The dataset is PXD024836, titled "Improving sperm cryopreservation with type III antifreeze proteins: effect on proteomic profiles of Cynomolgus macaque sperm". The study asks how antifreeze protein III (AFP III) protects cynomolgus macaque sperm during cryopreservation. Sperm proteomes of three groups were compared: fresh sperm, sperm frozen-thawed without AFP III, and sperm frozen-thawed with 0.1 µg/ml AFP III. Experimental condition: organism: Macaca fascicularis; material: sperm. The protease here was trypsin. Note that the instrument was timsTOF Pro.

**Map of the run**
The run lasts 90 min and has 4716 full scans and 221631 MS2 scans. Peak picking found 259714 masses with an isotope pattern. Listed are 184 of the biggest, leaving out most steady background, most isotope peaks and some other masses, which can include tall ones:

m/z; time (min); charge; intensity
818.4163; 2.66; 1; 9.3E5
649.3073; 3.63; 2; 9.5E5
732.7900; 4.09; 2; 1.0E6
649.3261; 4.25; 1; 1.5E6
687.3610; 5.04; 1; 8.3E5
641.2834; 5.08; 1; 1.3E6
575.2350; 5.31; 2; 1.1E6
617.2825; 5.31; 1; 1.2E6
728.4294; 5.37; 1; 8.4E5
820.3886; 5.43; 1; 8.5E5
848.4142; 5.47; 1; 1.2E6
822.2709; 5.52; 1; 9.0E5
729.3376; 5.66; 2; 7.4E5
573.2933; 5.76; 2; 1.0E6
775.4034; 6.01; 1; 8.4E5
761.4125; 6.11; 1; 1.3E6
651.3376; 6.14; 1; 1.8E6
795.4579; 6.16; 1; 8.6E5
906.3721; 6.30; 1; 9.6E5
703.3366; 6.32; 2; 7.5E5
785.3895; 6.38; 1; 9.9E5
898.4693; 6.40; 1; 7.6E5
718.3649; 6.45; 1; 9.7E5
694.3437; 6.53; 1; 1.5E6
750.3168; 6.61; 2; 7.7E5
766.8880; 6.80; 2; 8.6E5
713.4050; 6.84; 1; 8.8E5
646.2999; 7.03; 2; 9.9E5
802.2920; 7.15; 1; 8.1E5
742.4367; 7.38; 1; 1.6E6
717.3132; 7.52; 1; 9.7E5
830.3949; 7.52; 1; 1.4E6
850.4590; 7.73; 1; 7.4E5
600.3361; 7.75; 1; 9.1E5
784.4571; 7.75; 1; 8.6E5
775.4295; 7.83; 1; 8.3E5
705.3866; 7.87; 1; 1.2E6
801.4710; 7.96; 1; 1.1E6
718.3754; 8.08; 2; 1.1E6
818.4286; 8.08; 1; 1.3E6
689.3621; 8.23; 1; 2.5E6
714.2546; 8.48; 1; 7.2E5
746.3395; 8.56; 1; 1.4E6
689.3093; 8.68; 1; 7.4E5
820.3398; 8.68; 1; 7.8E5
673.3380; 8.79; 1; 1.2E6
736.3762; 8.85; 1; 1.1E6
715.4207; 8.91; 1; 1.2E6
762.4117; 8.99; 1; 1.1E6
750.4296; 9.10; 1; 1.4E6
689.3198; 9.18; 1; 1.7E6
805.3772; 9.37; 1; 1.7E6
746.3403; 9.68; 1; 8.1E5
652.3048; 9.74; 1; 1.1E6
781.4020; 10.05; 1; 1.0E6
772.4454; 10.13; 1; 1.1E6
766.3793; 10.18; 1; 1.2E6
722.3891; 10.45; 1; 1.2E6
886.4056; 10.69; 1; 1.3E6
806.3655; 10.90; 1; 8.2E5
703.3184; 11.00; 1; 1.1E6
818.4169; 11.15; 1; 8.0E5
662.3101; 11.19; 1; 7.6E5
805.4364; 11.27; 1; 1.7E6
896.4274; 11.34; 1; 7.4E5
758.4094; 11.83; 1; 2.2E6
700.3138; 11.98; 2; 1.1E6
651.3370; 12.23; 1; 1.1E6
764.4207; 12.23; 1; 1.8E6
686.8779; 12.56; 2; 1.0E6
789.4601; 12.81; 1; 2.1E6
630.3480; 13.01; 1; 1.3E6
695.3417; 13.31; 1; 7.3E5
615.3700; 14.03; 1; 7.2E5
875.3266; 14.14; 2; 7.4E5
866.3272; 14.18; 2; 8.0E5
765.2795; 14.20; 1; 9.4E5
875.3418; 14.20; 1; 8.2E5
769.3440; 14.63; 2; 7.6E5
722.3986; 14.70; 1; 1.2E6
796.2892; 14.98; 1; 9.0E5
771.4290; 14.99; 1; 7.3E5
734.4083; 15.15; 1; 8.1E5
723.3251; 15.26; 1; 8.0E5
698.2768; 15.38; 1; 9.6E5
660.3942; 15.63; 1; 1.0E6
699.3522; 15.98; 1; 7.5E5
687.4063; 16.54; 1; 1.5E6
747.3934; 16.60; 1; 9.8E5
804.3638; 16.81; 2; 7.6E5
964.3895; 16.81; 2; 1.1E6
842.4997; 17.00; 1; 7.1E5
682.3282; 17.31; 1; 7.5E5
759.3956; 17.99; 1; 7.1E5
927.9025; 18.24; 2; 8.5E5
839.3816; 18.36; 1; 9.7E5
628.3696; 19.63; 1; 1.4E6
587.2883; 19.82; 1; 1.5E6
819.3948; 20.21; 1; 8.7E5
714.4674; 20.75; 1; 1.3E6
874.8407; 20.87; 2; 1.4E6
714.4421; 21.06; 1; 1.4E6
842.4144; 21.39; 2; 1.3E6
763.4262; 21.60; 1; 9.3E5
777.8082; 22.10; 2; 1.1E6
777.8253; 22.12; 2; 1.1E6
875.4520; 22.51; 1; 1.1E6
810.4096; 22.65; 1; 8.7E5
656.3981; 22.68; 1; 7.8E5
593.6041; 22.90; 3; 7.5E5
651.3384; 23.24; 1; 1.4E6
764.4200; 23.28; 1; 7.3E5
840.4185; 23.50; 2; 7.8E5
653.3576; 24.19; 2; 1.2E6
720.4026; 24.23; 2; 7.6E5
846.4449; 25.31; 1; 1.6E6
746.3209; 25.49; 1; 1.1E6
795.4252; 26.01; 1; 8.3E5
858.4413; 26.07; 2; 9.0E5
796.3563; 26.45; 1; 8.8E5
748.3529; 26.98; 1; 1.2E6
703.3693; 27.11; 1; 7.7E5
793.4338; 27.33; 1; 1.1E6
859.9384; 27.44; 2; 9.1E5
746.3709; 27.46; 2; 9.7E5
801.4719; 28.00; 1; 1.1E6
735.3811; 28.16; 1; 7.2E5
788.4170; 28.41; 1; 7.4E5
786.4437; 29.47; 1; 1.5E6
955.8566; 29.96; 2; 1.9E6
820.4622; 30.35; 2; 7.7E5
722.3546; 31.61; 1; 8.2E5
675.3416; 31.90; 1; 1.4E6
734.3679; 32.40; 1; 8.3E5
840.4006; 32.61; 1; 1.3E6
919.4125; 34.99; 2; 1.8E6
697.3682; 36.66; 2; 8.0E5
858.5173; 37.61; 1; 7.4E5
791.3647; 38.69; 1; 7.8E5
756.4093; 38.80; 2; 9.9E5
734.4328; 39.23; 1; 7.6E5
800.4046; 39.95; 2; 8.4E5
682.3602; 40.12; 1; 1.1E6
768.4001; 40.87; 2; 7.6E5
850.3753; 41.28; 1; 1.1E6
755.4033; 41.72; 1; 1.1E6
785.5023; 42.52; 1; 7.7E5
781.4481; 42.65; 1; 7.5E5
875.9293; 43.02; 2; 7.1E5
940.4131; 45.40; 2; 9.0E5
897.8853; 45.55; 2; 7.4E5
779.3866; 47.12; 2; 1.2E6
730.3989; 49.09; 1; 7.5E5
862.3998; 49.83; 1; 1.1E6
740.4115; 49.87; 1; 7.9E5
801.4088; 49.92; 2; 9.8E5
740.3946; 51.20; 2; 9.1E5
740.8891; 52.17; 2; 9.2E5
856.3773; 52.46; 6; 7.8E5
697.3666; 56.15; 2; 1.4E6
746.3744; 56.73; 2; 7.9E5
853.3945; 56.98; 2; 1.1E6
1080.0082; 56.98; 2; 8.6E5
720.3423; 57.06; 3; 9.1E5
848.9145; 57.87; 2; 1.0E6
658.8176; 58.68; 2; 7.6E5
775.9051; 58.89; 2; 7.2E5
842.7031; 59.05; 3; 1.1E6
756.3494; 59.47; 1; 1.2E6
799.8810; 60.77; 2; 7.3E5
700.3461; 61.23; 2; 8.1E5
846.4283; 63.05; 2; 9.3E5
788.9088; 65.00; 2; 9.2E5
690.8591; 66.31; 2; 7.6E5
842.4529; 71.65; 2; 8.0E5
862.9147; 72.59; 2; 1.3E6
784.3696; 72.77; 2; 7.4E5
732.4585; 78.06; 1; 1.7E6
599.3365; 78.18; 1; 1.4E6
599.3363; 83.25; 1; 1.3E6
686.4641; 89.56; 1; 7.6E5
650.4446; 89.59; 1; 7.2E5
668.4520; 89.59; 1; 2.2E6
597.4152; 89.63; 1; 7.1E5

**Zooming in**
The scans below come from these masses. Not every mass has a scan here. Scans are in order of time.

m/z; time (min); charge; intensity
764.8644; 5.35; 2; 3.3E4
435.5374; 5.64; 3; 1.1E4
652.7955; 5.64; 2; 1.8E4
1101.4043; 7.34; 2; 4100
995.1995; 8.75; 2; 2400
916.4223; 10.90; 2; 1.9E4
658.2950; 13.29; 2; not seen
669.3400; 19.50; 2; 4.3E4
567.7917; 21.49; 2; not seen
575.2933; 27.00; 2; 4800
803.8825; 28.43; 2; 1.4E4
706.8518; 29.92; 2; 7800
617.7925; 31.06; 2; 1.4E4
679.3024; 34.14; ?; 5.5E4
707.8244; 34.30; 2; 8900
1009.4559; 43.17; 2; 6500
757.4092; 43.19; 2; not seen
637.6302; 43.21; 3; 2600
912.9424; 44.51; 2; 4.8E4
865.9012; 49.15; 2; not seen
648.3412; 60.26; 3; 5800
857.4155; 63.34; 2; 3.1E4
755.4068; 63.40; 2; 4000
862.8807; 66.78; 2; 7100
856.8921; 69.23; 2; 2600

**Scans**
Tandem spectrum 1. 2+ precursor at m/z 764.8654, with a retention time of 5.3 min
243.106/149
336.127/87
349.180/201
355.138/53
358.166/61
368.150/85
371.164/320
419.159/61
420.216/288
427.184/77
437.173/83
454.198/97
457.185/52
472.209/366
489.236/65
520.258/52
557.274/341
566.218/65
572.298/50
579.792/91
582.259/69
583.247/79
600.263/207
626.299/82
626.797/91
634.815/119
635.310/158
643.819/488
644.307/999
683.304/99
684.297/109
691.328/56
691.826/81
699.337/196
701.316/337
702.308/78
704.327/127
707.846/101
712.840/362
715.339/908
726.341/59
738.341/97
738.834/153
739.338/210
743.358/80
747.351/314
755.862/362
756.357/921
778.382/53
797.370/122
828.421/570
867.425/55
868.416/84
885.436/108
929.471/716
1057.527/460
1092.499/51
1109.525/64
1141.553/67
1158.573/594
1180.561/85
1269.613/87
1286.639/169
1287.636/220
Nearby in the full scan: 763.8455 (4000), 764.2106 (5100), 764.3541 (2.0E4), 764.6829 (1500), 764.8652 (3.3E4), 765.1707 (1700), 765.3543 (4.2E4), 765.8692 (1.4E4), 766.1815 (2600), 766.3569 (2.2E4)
Proposed peptide: NQQTQTLASHASSR, 99%
Annotation:
b(2) 243.106
y(3) 349.180
int(QQT) 358.166
b(3) 371.164
y(4) 420.216
b(4)-H2O 454.198
b(4) 472.209
y(10)-H2O(2+) 520.258
y(5) 557.274
y(11)(2+) 579.792
b(5)-H2O 582.259
b(5)-NH3 583.247
b(5) 600.263
y(6)-H2O 626.299
y(12)-H2O(2+) 634.815
y(12)-NH3(2+) 635.310
y(12)(2+) 643.819
y(6) 644.307
b(6)-H2O 683.304
y(13)-NH3(2+) 699.337
b(6) 701.316
y(13)(2+) 707.846
y(7) 715.339
parent-H2O(2+) 755.862
parent-NH3(2+) 756.357
b(7)-NH3 797.370
y(8) 828.421
b(8)-H2O 867.425
b(8)-NH3 868.416
b(8) 885.436
y(9) 929.471
y(10) 1057.527
b(10)-NH3 1092.499
b(10) 1109.525
y(11)-NH3 1141.553
y(11) 1158.573
b(11) 1180.561
y(12)-NH3 1269.613
y(12) 1286.639
y(12) iso1 1287.636

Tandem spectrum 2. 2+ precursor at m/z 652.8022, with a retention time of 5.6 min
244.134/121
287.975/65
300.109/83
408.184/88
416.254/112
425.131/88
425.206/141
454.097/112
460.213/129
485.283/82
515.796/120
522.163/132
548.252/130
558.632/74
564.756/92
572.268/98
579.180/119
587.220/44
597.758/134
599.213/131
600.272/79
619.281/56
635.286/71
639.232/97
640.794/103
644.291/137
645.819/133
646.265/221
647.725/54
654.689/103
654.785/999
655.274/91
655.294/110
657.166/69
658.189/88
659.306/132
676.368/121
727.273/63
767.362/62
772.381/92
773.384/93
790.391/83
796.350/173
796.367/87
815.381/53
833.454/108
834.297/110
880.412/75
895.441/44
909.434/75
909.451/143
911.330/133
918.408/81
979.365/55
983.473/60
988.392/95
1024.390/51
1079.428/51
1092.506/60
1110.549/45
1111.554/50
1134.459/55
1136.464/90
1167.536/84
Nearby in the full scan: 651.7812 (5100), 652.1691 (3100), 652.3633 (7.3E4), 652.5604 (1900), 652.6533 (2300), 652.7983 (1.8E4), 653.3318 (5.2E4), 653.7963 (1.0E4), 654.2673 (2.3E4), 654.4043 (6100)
Proposed peptide: HGQSVHFSSYR, 90%
Annotation:
y(3)-NH3 408.184
y(3) 425.206
parent-NH3(2+) 644.291
y(5) 659.306
y(6) 796.367
b(8) 880.412
y(7) 895.441
y(9)-H2O 1092.506
y(9) 1110.549
y(9) iso1 1111.554
y(10) 1167.536

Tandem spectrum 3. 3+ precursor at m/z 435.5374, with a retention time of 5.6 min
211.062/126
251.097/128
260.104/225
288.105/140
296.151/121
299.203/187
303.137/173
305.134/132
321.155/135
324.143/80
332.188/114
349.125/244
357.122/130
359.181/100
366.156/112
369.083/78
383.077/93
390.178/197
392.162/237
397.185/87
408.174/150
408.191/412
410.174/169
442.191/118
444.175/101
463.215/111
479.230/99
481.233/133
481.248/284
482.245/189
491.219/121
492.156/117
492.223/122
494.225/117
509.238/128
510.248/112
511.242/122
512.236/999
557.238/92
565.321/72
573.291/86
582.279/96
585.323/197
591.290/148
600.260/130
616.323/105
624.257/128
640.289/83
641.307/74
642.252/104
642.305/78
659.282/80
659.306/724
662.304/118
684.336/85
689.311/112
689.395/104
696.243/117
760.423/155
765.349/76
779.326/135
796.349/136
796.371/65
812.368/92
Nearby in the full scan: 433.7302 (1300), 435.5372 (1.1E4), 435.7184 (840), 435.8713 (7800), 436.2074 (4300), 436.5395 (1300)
Proposed peptide: HGQSVHFSSYR, 90%
Annotation:
b(3)-H2O 305.134
y(2)-NH3 321.155
y(6)-NH3(2+) 390.178
b(4)-H2O 392.162
b(7)(2+) 397.185
y(3)-NH3 408.191
b(4) 410.174
a(5) 481.248
b(5)-NH3 492.223
y(4)-H2O 494.225
b(5) 509.238
y(4) 512.236
b(10)-NH3(2+) 557.238
y(5)-H2O 641.307
y(5) 659.306
y(6)-NH3 779.326
y(6) 796.371

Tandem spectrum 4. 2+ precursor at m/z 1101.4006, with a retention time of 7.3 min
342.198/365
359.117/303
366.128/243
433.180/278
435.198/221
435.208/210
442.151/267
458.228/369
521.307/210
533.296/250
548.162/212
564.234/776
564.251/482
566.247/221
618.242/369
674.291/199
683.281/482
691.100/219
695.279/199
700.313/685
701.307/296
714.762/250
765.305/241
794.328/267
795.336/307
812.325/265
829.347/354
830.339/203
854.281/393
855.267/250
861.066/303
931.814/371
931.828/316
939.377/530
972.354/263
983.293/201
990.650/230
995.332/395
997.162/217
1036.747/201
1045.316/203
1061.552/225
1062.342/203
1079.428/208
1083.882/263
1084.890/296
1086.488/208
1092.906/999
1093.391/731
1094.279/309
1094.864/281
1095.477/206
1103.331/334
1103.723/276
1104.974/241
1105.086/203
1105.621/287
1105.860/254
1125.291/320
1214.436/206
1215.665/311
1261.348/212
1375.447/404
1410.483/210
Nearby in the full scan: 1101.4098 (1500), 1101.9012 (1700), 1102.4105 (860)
Proposed peptide: IVEDNEEC(+57.02)DC(+57.02)GSTEEC(+57.02)QK, 90%
Annotation:
b(3) 342.198
int(EDN) 359.117
y(3) 435.198
y(4) 564.234
b(6)-NH3 683.281
b(6) 700.313
y(6) 794.328
b(7)-NH3 812.325
b(7) 829.347
b(8)-NH3 972.354
y(16)(2+) 995.332
parent-NH3(2+) 1092.906

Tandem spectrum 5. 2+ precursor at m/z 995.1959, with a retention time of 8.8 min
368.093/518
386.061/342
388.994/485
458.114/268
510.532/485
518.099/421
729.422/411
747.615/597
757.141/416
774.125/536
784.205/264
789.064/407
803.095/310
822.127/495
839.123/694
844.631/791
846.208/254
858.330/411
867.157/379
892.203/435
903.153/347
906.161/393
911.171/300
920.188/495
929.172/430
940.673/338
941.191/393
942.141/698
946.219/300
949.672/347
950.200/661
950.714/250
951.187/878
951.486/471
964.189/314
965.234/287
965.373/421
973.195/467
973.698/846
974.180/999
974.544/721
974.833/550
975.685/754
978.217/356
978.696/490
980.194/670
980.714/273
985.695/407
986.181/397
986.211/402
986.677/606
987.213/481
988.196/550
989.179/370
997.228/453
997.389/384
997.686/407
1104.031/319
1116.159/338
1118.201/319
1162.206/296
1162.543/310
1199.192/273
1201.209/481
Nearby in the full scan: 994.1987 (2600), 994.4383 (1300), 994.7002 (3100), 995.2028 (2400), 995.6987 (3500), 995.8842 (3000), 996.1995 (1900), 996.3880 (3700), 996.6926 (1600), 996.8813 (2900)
Proposed peptide: not identified

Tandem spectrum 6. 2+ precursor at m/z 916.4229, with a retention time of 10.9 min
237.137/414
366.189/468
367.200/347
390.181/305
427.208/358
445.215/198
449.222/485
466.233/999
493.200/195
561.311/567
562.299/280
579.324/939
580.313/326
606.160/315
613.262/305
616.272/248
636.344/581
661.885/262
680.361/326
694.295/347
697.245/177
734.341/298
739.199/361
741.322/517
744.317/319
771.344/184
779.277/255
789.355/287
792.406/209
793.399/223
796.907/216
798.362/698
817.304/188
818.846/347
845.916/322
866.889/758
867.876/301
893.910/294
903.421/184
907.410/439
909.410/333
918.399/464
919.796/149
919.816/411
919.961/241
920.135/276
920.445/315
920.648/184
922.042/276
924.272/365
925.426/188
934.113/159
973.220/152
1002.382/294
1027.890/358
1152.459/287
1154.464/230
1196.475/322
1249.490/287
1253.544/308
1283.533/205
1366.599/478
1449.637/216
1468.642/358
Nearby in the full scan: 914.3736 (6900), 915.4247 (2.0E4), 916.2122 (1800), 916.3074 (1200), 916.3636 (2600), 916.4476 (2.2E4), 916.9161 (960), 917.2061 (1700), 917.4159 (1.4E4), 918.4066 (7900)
Proposed peptide: VHQTITEDDDETTLSK, 99%
Annotation:
b(2) 237.137
b(4)-NH3 449.222
b(4) 466.233
b(5)-H2O 561.311
b(5)-NH3 562.299
b(5) 579.324
b(6) 680.361
y(13)(2+) 734.341
y(14)-H2O(2+) 789.355
y(7) 793.399
y(14)(2+) 798.362
y(15)(2+) 866.889
parent-H2O(2+) 907.410
y(11) 1253.544
b(11) 1283.533
y(12) 1366.599
y(13)-H2O 1449.637

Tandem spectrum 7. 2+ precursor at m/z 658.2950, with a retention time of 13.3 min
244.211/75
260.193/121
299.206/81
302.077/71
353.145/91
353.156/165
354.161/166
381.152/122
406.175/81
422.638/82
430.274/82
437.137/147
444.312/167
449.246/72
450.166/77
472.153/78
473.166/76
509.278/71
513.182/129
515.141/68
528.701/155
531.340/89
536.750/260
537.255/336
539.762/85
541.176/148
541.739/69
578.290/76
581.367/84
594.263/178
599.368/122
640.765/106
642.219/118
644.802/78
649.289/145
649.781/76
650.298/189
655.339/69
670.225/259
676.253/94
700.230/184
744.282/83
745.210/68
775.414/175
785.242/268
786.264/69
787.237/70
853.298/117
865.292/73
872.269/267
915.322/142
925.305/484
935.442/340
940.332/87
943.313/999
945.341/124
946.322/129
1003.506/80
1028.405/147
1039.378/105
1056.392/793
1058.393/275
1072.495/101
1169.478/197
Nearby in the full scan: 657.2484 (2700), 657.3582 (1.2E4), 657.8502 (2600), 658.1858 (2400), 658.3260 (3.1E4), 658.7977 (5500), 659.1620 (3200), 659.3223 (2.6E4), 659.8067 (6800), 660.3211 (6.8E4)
Proposed peptide: GADHC(+57.02)EDSAILK, 99%
Annotation:
y(2) 260.193
b(4) 381.152
y(4) 444.312
b(9)(2+) 472.153
a(5) 513.182
b(10)(2+) 528.701
y(5) 531.340
y(9)(2+) 536.750
y(9)(2+) iso1 537.255
b(5) 541.176
y(10)(2+) 594.263
a(6) 642.219
parent-H2O(2+) 649.289
parent-NH3(2+) 649.781
b(6) 670.225
y(7) 775.414
b(7) 785.242
b(8) 872.269
b(9)-H2O 925.305
y(8) 935.442
b(9) 943.313
b(10) 1056.392
y(9) 1072.495
b(11) 1169.478

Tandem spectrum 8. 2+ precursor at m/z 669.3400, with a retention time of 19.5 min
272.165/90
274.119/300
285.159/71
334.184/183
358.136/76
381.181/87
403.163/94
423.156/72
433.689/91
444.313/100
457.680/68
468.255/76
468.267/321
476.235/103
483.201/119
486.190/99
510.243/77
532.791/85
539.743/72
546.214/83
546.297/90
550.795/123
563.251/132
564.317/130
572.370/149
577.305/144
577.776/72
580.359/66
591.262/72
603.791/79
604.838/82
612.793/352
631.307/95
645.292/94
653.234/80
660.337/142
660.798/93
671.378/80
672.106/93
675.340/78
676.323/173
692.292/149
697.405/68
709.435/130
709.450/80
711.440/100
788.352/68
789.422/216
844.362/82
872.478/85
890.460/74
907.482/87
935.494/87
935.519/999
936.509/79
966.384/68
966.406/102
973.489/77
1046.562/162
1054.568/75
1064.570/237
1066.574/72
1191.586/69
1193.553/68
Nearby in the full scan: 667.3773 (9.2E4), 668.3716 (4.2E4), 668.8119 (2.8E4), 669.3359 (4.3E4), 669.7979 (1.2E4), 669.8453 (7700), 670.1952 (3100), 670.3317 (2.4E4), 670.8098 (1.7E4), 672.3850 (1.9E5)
Proposed peptide: LC(+57.02)EPEHQALLK, 99%
Annotation:
b(2) 274.119
b(3) 403.163
y(4) 444.313
y(8)(2+) 468.267
b(8)(2+) 483.201
y(9)(2+) 532.791
b(9)(2+) 539.743
int(PEHQA) 563.251
y(5) 572.370
y(10)-H2O(2+) 603.791
y(10)(2+) 612.793
parent-H2O(2+) 660.337
y(6) 709.435
y(8) 935.519
y(9)-H2O 1046.562
y(9) 1064.570
b(10) 1191.586

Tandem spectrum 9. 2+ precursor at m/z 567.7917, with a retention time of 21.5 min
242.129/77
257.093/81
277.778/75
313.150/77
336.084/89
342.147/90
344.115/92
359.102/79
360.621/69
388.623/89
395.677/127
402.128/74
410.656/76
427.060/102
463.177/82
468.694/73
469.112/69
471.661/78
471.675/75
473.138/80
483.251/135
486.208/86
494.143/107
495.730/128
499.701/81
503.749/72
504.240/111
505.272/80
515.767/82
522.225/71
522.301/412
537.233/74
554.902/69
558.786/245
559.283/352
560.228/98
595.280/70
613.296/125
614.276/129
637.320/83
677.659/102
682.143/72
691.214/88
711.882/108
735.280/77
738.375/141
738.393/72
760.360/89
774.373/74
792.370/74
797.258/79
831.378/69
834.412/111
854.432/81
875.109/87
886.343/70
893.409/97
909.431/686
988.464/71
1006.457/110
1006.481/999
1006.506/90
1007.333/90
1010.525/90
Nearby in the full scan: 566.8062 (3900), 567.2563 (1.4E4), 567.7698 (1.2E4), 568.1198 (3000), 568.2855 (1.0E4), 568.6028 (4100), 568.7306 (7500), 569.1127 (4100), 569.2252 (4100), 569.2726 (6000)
Proposed peptide: KPGNTDFSIR, 99%
Annotation:
y(9)(2+) 503.749
y(4)-NH3 505.272
y(4) 522.301
parent-H2O(2+) 558.786
parent-NH3(2+) 559.283
b(6)-H2O 595.280
b(6) 613.296
y(5) 637.320
y(6) 738.375
b(7) 760.360
y(7)-H2O 834.412
y(8) 909.431
y(9) 1006.506

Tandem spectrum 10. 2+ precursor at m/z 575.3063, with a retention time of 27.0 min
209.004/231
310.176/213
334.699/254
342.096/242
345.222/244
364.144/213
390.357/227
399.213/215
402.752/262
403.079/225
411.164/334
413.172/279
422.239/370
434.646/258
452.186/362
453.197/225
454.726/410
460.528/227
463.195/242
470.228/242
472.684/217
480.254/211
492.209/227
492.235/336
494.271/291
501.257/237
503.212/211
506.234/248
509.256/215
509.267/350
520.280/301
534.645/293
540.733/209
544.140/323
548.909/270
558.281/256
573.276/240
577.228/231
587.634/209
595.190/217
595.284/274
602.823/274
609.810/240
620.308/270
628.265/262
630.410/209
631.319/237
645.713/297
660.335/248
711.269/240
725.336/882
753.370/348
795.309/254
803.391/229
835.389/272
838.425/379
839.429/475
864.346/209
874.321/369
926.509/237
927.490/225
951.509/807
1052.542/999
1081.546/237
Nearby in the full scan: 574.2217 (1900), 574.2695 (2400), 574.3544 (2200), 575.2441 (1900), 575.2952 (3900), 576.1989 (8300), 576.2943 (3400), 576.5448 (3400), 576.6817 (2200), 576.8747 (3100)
Proposed peptide: PTIISESFQK, 99%
Annotation:
y(3) 422.239
y(4)-NH3 492.235
y(4) 509.267
y(5)-H2O 620.308
y(6) 725.336
y(7) 838.425
y(8) 951.509
y(9) 1052.542

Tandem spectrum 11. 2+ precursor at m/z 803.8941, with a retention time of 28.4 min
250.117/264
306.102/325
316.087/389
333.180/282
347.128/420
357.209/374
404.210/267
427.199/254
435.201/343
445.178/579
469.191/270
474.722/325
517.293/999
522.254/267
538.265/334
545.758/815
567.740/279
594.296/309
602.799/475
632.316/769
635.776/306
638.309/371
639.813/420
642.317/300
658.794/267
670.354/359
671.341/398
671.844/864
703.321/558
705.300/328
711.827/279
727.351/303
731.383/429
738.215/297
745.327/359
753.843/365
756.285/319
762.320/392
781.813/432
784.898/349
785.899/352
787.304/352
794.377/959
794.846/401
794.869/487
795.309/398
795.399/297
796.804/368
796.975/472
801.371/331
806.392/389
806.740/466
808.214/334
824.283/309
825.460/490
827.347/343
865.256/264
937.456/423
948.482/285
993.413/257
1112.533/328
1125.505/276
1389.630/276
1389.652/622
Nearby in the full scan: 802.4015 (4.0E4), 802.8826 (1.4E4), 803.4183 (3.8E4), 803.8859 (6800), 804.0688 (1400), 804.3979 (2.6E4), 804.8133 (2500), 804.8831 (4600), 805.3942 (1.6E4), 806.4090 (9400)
Proposed peptide: LTDRENFVDIADAK, 90%
Annotation:
y(3) 333.180
y(4) 404.210
y(5) 517.293
b(9)(2+) 545.758
y(6) 632.316
y(7) 731.383
parent-NH3(2+) 795.399
b(12) 1389.652

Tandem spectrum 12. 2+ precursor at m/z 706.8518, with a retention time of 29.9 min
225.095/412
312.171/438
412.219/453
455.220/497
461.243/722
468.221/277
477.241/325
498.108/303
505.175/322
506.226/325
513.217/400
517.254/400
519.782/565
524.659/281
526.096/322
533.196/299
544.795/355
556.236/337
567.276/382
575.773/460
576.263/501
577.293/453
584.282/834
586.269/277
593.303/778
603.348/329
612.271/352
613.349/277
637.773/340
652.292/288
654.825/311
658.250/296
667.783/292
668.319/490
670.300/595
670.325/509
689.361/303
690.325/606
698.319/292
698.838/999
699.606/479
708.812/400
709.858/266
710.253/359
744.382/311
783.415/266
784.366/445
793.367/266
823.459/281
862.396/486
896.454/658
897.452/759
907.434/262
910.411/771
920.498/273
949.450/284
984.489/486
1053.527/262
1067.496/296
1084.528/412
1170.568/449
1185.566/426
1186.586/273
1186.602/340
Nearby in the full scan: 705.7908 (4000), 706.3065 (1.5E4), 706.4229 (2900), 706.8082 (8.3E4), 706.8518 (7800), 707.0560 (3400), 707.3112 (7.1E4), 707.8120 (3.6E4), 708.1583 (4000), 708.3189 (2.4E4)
Proposed peptide: NITTSNLIEDHR, 65%
Annotation:
y(2) 312.171
b(4)-H2O 412.219
b(5) 517.254
y(4) 556.236
y(10)-H2O(2+) 584.282
y(10)(2+) 593.303
y(5)-NH3 652.292
b(7) 744.382
y(7) 896.454
y(9)-NH3 1067.496
y(9) 1084.528
y(10) 1185.566

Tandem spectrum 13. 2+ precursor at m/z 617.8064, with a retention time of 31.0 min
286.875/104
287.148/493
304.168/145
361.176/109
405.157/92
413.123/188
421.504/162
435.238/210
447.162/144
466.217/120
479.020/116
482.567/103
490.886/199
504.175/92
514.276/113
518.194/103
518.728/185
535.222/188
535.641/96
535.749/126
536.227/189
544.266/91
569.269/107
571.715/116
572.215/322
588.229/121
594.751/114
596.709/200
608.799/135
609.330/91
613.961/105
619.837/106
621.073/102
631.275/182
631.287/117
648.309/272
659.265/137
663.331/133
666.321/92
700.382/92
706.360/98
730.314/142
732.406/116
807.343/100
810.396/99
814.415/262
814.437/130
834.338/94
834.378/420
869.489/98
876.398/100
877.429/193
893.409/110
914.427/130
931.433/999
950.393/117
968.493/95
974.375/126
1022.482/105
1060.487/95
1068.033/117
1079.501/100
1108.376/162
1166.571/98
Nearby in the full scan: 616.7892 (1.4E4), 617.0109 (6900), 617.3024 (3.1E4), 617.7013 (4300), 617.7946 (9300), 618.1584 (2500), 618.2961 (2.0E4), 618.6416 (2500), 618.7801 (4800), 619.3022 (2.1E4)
Proposed peptide: FRPWLNMDR, 99%
Annotation:
b(2)-NH3 287.148
b(2) 304.168
y(7)(2+) 466.217
y(4)-NH3 518.194
y(4) 535.222
y(8)-NH3(2+) 535.749
y(8)(2+) 544.266
parent-H2O(2+) 608.799
y(5)-NH3 631.287
y(5) 648.309
b(5) 700.382
b(6) 814.437
y(6) 834.378
y(7) 931.433
b(8) 1060.487

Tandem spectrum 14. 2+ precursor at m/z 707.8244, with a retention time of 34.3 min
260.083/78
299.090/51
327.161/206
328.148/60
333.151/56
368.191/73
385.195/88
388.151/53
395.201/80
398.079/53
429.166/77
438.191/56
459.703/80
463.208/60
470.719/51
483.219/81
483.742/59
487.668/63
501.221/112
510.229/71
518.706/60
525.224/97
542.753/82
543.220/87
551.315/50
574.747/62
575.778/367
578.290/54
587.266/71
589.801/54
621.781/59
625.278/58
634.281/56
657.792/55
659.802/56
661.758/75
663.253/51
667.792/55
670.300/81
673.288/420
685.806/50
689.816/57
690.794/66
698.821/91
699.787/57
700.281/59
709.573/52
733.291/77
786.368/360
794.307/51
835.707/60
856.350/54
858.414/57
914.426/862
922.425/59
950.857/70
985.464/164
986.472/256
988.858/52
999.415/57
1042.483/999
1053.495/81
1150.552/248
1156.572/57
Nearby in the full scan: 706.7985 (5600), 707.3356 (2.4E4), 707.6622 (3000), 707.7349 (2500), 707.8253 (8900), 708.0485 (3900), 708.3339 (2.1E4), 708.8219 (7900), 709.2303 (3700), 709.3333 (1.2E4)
Proposed peptide: GDSIGAGALYDYGR, 99%
Annotation:
b(3) 260.083
y(3) 395.201
b(6)-H2O 483.219
b(6) 501.221
y(4) 510.229
y(11)(2+) 578.290
y(13)-H2O(2+) 670.300
y(5) 673.288
parent-H2O(2+) 698.821
y(6) 786.368
y(8) 914.426
y(9) 985.464
y(10) 1042.483

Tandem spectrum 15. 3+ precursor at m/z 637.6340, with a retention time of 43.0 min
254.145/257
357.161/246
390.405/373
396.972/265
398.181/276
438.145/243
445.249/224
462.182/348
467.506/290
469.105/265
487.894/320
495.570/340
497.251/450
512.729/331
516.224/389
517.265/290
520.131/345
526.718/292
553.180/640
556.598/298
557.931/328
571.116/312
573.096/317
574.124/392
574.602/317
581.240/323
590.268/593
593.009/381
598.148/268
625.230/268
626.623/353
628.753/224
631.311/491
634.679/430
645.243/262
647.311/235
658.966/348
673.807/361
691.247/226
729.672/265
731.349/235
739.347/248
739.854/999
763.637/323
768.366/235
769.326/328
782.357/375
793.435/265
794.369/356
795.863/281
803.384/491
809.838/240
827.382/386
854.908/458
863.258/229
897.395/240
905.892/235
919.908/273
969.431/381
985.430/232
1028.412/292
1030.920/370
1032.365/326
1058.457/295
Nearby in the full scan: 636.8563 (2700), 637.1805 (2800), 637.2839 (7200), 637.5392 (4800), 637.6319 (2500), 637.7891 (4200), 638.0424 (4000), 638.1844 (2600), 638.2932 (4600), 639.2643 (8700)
Proposed peptide: GFTQWLC(+57.02)HLHNEVNR, 75%
Annotation:
y(4) 517.265
y(5) 631.311
y(11)(2+) 739.347
y(6) 768.366
y(12)-H2O(2+) 794.369
y(12)(2+) 803.384

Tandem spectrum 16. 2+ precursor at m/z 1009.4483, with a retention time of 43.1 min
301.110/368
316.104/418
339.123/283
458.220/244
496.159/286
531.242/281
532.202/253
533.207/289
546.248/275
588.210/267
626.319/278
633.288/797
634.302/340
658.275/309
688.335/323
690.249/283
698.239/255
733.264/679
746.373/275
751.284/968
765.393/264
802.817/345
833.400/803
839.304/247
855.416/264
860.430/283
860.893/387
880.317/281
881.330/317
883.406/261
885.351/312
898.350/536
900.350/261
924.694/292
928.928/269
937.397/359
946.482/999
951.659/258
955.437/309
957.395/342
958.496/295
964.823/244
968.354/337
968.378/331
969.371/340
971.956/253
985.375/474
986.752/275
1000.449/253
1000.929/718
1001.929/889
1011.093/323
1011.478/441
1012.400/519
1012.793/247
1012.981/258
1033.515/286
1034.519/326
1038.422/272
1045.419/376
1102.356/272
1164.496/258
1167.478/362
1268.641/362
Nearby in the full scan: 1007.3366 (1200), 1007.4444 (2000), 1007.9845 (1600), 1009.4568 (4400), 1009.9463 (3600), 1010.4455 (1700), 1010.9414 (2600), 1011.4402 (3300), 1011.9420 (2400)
Proposed peptide: EANSEGYFSSLSLSQEGGR, 90%
Annotation:
int(LSQE) 458.220
y(5) 546.248
b(6) 588.210
y(6) 633.288
y(12)(2+) 634.302
b(7)-H2O 733.264
y(7) 746.373
b(7) 751.284
y(8) 833.400
b(8)-NH3 881.330
b(8) 898.350
y(9) 946.482
b(9)-NH3 968.354
b(9) 985.375
parent-H2O(2+) 1000.449
parent-NH3(2+) 1000.929
y(10) 1033.515
y(10) iso1 1034.519
b(11)-H2O 1167.478

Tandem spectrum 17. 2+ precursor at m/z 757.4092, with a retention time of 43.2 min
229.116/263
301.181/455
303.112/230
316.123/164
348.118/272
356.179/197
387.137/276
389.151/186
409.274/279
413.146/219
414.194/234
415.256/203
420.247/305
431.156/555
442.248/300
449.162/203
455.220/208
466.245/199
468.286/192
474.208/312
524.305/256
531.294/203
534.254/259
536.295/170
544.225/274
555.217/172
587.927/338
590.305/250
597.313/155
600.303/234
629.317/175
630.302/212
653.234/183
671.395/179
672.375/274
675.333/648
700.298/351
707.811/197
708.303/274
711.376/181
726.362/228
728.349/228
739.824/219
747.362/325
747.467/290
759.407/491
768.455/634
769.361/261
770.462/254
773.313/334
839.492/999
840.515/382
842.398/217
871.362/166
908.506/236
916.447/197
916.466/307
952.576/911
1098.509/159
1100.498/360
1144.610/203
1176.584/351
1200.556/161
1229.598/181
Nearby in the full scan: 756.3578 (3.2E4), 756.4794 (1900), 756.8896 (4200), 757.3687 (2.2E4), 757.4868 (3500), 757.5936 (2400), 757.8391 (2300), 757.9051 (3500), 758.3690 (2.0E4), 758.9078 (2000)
Proposed peptide: SEMTLLAPEIKPGK, 80%
Annotation:
y(3) 301.181
b(3) 348.118
y(8)(2+) 420.247
b(4)-H2O 431.156
b(4) 449.162
y(6) 671.395
b(6) 675.333
b(7)-H2O 728.349
y(7) 768.455
y(8) 839.492
y(9) 952.576

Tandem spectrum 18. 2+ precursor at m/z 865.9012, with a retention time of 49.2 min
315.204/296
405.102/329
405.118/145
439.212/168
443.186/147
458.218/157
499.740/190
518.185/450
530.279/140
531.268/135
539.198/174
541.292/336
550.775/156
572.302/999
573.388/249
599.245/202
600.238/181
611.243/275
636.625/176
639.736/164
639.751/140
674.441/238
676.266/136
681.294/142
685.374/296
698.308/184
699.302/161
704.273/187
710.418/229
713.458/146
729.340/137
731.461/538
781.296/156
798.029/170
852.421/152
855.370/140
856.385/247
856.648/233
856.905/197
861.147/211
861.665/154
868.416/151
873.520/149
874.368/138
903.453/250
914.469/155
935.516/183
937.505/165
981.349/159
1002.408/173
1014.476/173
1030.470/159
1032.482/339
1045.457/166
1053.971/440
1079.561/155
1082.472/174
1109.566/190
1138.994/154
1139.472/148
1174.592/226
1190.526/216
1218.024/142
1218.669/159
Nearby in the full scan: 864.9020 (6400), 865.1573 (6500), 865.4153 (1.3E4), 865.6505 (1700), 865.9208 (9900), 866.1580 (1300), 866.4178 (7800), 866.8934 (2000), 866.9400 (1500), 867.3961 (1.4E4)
Proposed peptide: unknown

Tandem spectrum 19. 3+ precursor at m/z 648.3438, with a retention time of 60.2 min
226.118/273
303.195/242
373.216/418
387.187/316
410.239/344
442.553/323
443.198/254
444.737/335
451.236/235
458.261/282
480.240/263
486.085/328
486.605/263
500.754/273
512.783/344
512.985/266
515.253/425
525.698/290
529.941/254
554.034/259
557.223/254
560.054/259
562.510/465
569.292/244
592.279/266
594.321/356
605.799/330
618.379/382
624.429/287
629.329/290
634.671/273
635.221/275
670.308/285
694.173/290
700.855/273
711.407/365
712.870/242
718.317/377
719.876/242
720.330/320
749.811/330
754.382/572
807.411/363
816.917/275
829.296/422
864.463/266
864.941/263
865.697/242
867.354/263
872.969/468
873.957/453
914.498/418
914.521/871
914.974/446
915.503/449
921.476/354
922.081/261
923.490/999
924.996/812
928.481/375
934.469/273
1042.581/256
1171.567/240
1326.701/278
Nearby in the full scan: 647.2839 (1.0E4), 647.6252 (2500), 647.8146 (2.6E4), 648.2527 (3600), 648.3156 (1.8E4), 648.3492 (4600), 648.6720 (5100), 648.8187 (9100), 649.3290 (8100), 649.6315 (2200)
Proposed peptide: PTLGFTHFQPAQLTTVGK, 90%
Annotation:
y(3) 303.195
int(PAQL) 410.239
int(GFTH) 443.198
b(8)(2+) 451.236
y(10)-H2O(2+) 512.783
b(9)(2+) 515.253
y(6) 618.379
b(13)(2+) 719.876
b(7) 754.382
y(15)-H2O(2+) 807.411
y(16)-NH3(2+) 864.463
y(16)(2+) 872.969
y(17)-H2O(2+) 914.498
y(9) 914.521
y(17)-NH3(2+) 914.974
y(17)(2+) 923.490
y(10) 1042.581
y(12) 1326.701

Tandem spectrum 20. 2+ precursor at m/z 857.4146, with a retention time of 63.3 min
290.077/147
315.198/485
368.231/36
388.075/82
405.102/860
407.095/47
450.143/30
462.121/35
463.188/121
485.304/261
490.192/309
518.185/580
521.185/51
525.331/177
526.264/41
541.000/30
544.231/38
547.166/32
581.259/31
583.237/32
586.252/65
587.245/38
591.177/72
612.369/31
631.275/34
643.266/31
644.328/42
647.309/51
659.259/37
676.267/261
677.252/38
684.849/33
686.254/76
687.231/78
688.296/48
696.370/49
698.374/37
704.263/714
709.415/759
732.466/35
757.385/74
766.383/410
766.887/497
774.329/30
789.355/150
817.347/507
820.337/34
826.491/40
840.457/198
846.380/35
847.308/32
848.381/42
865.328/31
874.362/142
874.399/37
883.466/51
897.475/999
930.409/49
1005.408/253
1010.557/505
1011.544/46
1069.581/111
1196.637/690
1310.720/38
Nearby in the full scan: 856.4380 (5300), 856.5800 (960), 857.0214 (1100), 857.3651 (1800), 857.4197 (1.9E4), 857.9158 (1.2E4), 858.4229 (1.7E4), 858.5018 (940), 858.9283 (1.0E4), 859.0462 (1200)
Proposed peptide: C(+57.02)EDIWLGMPSPIPAK, 99%
Annotation:
b(2) 290.077
y(3) 315.198
b(3) 405.102
a(4) 490.192
b(4) 518.185
y(5) 525.331
int(EDIW) 544.231
y(6) 612.369
a(5) 676.267
b(5)-H2O 686.254
b(5) 704.263
y(7) 709.415
a(6) 789.355
b(6) 817.347
y(8) 840.457
b(7) 874.362
y(9) 897.475
b(8) 1005.408
y(10) 1010.557
y(11) 1196.637

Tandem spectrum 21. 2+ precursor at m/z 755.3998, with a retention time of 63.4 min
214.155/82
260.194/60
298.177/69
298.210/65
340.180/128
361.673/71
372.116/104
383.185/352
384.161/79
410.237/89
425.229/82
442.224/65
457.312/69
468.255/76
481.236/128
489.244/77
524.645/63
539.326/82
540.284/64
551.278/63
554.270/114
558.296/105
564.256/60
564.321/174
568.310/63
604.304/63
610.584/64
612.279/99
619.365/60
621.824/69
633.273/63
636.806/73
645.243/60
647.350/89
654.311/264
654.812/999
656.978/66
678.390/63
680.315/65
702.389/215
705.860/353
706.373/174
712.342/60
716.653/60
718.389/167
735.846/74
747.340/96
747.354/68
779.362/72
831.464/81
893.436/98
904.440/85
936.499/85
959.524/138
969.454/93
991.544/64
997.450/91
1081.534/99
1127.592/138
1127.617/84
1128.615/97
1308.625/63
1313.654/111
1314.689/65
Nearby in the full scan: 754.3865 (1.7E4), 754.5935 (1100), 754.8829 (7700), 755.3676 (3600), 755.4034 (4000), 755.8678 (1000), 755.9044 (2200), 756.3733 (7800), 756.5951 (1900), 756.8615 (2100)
Proposed peptide: VPADPAQLAAQMLGK, 99%
Annotation:
b(4) 383.185
int(PAQL) 410.237
b(6) 551.278
y(11)(2+) 564.321
y(12)(2+) 621.824
y(6) 647.350
y(14)(2+) 705.860
y(7) 718.389
y(8) 831.464
y(9) 959.524
y(11) 1127.617
y(11) iso1 1128.615
y(13) 1313.654

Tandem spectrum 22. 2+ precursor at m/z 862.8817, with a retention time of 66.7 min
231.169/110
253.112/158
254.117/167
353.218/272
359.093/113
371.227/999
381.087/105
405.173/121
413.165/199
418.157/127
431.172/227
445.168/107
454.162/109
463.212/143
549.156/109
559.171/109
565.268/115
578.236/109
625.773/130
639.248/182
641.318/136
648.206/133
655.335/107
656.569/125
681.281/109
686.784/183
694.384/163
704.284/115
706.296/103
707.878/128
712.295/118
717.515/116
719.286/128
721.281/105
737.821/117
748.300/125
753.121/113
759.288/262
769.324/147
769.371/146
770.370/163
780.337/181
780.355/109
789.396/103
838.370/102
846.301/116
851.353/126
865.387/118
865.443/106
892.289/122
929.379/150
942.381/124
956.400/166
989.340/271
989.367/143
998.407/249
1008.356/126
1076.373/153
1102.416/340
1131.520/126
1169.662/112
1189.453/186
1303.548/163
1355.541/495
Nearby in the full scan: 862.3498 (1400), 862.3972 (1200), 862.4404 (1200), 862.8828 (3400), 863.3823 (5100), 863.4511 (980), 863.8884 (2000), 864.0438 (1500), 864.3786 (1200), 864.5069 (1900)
Proposed peptide: AVISPDGEC(+57.02)SIDDLSF, 60%
Annotation:
b(4)-H2O 353.218
b(4) 371.227
y(4)-H2O 463.212
y(5)-H2O 578.236
b(8) 769.371
y(8) 956.400
b(10)-H2O 998.407

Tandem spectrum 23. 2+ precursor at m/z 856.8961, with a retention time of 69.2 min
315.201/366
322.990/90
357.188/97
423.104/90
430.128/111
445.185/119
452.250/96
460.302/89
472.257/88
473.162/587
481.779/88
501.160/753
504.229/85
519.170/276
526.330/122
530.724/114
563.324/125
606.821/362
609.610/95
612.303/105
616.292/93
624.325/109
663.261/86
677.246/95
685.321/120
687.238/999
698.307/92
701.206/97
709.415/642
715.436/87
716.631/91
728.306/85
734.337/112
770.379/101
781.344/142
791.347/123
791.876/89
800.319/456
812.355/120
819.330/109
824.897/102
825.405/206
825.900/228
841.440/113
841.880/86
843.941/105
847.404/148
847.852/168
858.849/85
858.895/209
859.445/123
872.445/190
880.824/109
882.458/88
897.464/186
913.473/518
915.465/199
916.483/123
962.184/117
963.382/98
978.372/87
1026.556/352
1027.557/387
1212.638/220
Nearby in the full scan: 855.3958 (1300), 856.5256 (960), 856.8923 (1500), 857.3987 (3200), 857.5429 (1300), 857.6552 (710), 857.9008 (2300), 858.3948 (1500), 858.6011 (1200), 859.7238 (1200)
Proposed peptide: C(+39.99)EDIWLGM(+15.99)PSPIPAK, 35%
Annotation:
y(3) 315.201
int(WLG) 357.188
a(4) 473.162
b(4) 501.160
y(11)(2+) 606.821
b(5) 687.238
y(7) 709.415
b(6) 800.319
parent-CH4SO(2+) 824.897
y(9) 913.473
y(10) 1026.556
y(10) iso1 1027.557
y(11) 1212.638

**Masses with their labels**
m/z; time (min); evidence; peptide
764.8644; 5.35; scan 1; NQQTQTLASHASSR
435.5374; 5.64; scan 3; HGQSVHFSSYR
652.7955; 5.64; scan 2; HGQSVHFSSYR
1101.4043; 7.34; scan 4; IVEDNEEC(+57.02)DC(+57.02)GSTEEC(+57.02)QK
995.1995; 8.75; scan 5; unassigned
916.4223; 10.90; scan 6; VHQTITEDDDETTLSK
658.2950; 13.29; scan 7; GADHC(+57.02)EDSAILK
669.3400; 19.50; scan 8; LC(+57.02)EPEHQALLK
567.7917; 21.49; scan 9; KPGNTDFSIR
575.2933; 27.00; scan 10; PTIISESFQK
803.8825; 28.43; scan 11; LTDRENFVDIADAK
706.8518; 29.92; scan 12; NITTSNLIEDHR (uncertain)
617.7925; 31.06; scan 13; FRPWLNMDR
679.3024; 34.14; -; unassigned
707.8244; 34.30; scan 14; GDSIGAGALYDYGR
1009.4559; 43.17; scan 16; EANSEGYFSSLSLSQEGGR
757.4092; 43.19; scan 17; SEMTLLAPEIKPGK (uncertain)
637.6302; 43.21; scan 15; GFTQWLC(+57.02)HLHNEVNR (uncertain)
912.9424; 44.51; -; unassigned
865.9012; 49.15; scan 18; unassigned
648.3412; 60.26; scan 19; PTLGFTHFQPAQLTTVGK
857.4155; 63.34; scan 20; C(+57.02)EDIWLGMPSPIPAK
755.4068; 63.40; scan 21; VPADPAQLAAQMLGK
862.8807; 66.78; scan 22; AVISPDGEC(+57.02)SIDDLSF (uncertain)
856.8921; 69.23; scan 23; C(+39.99)EDIWLGM(+15.99)PSPIPAK (only a guess)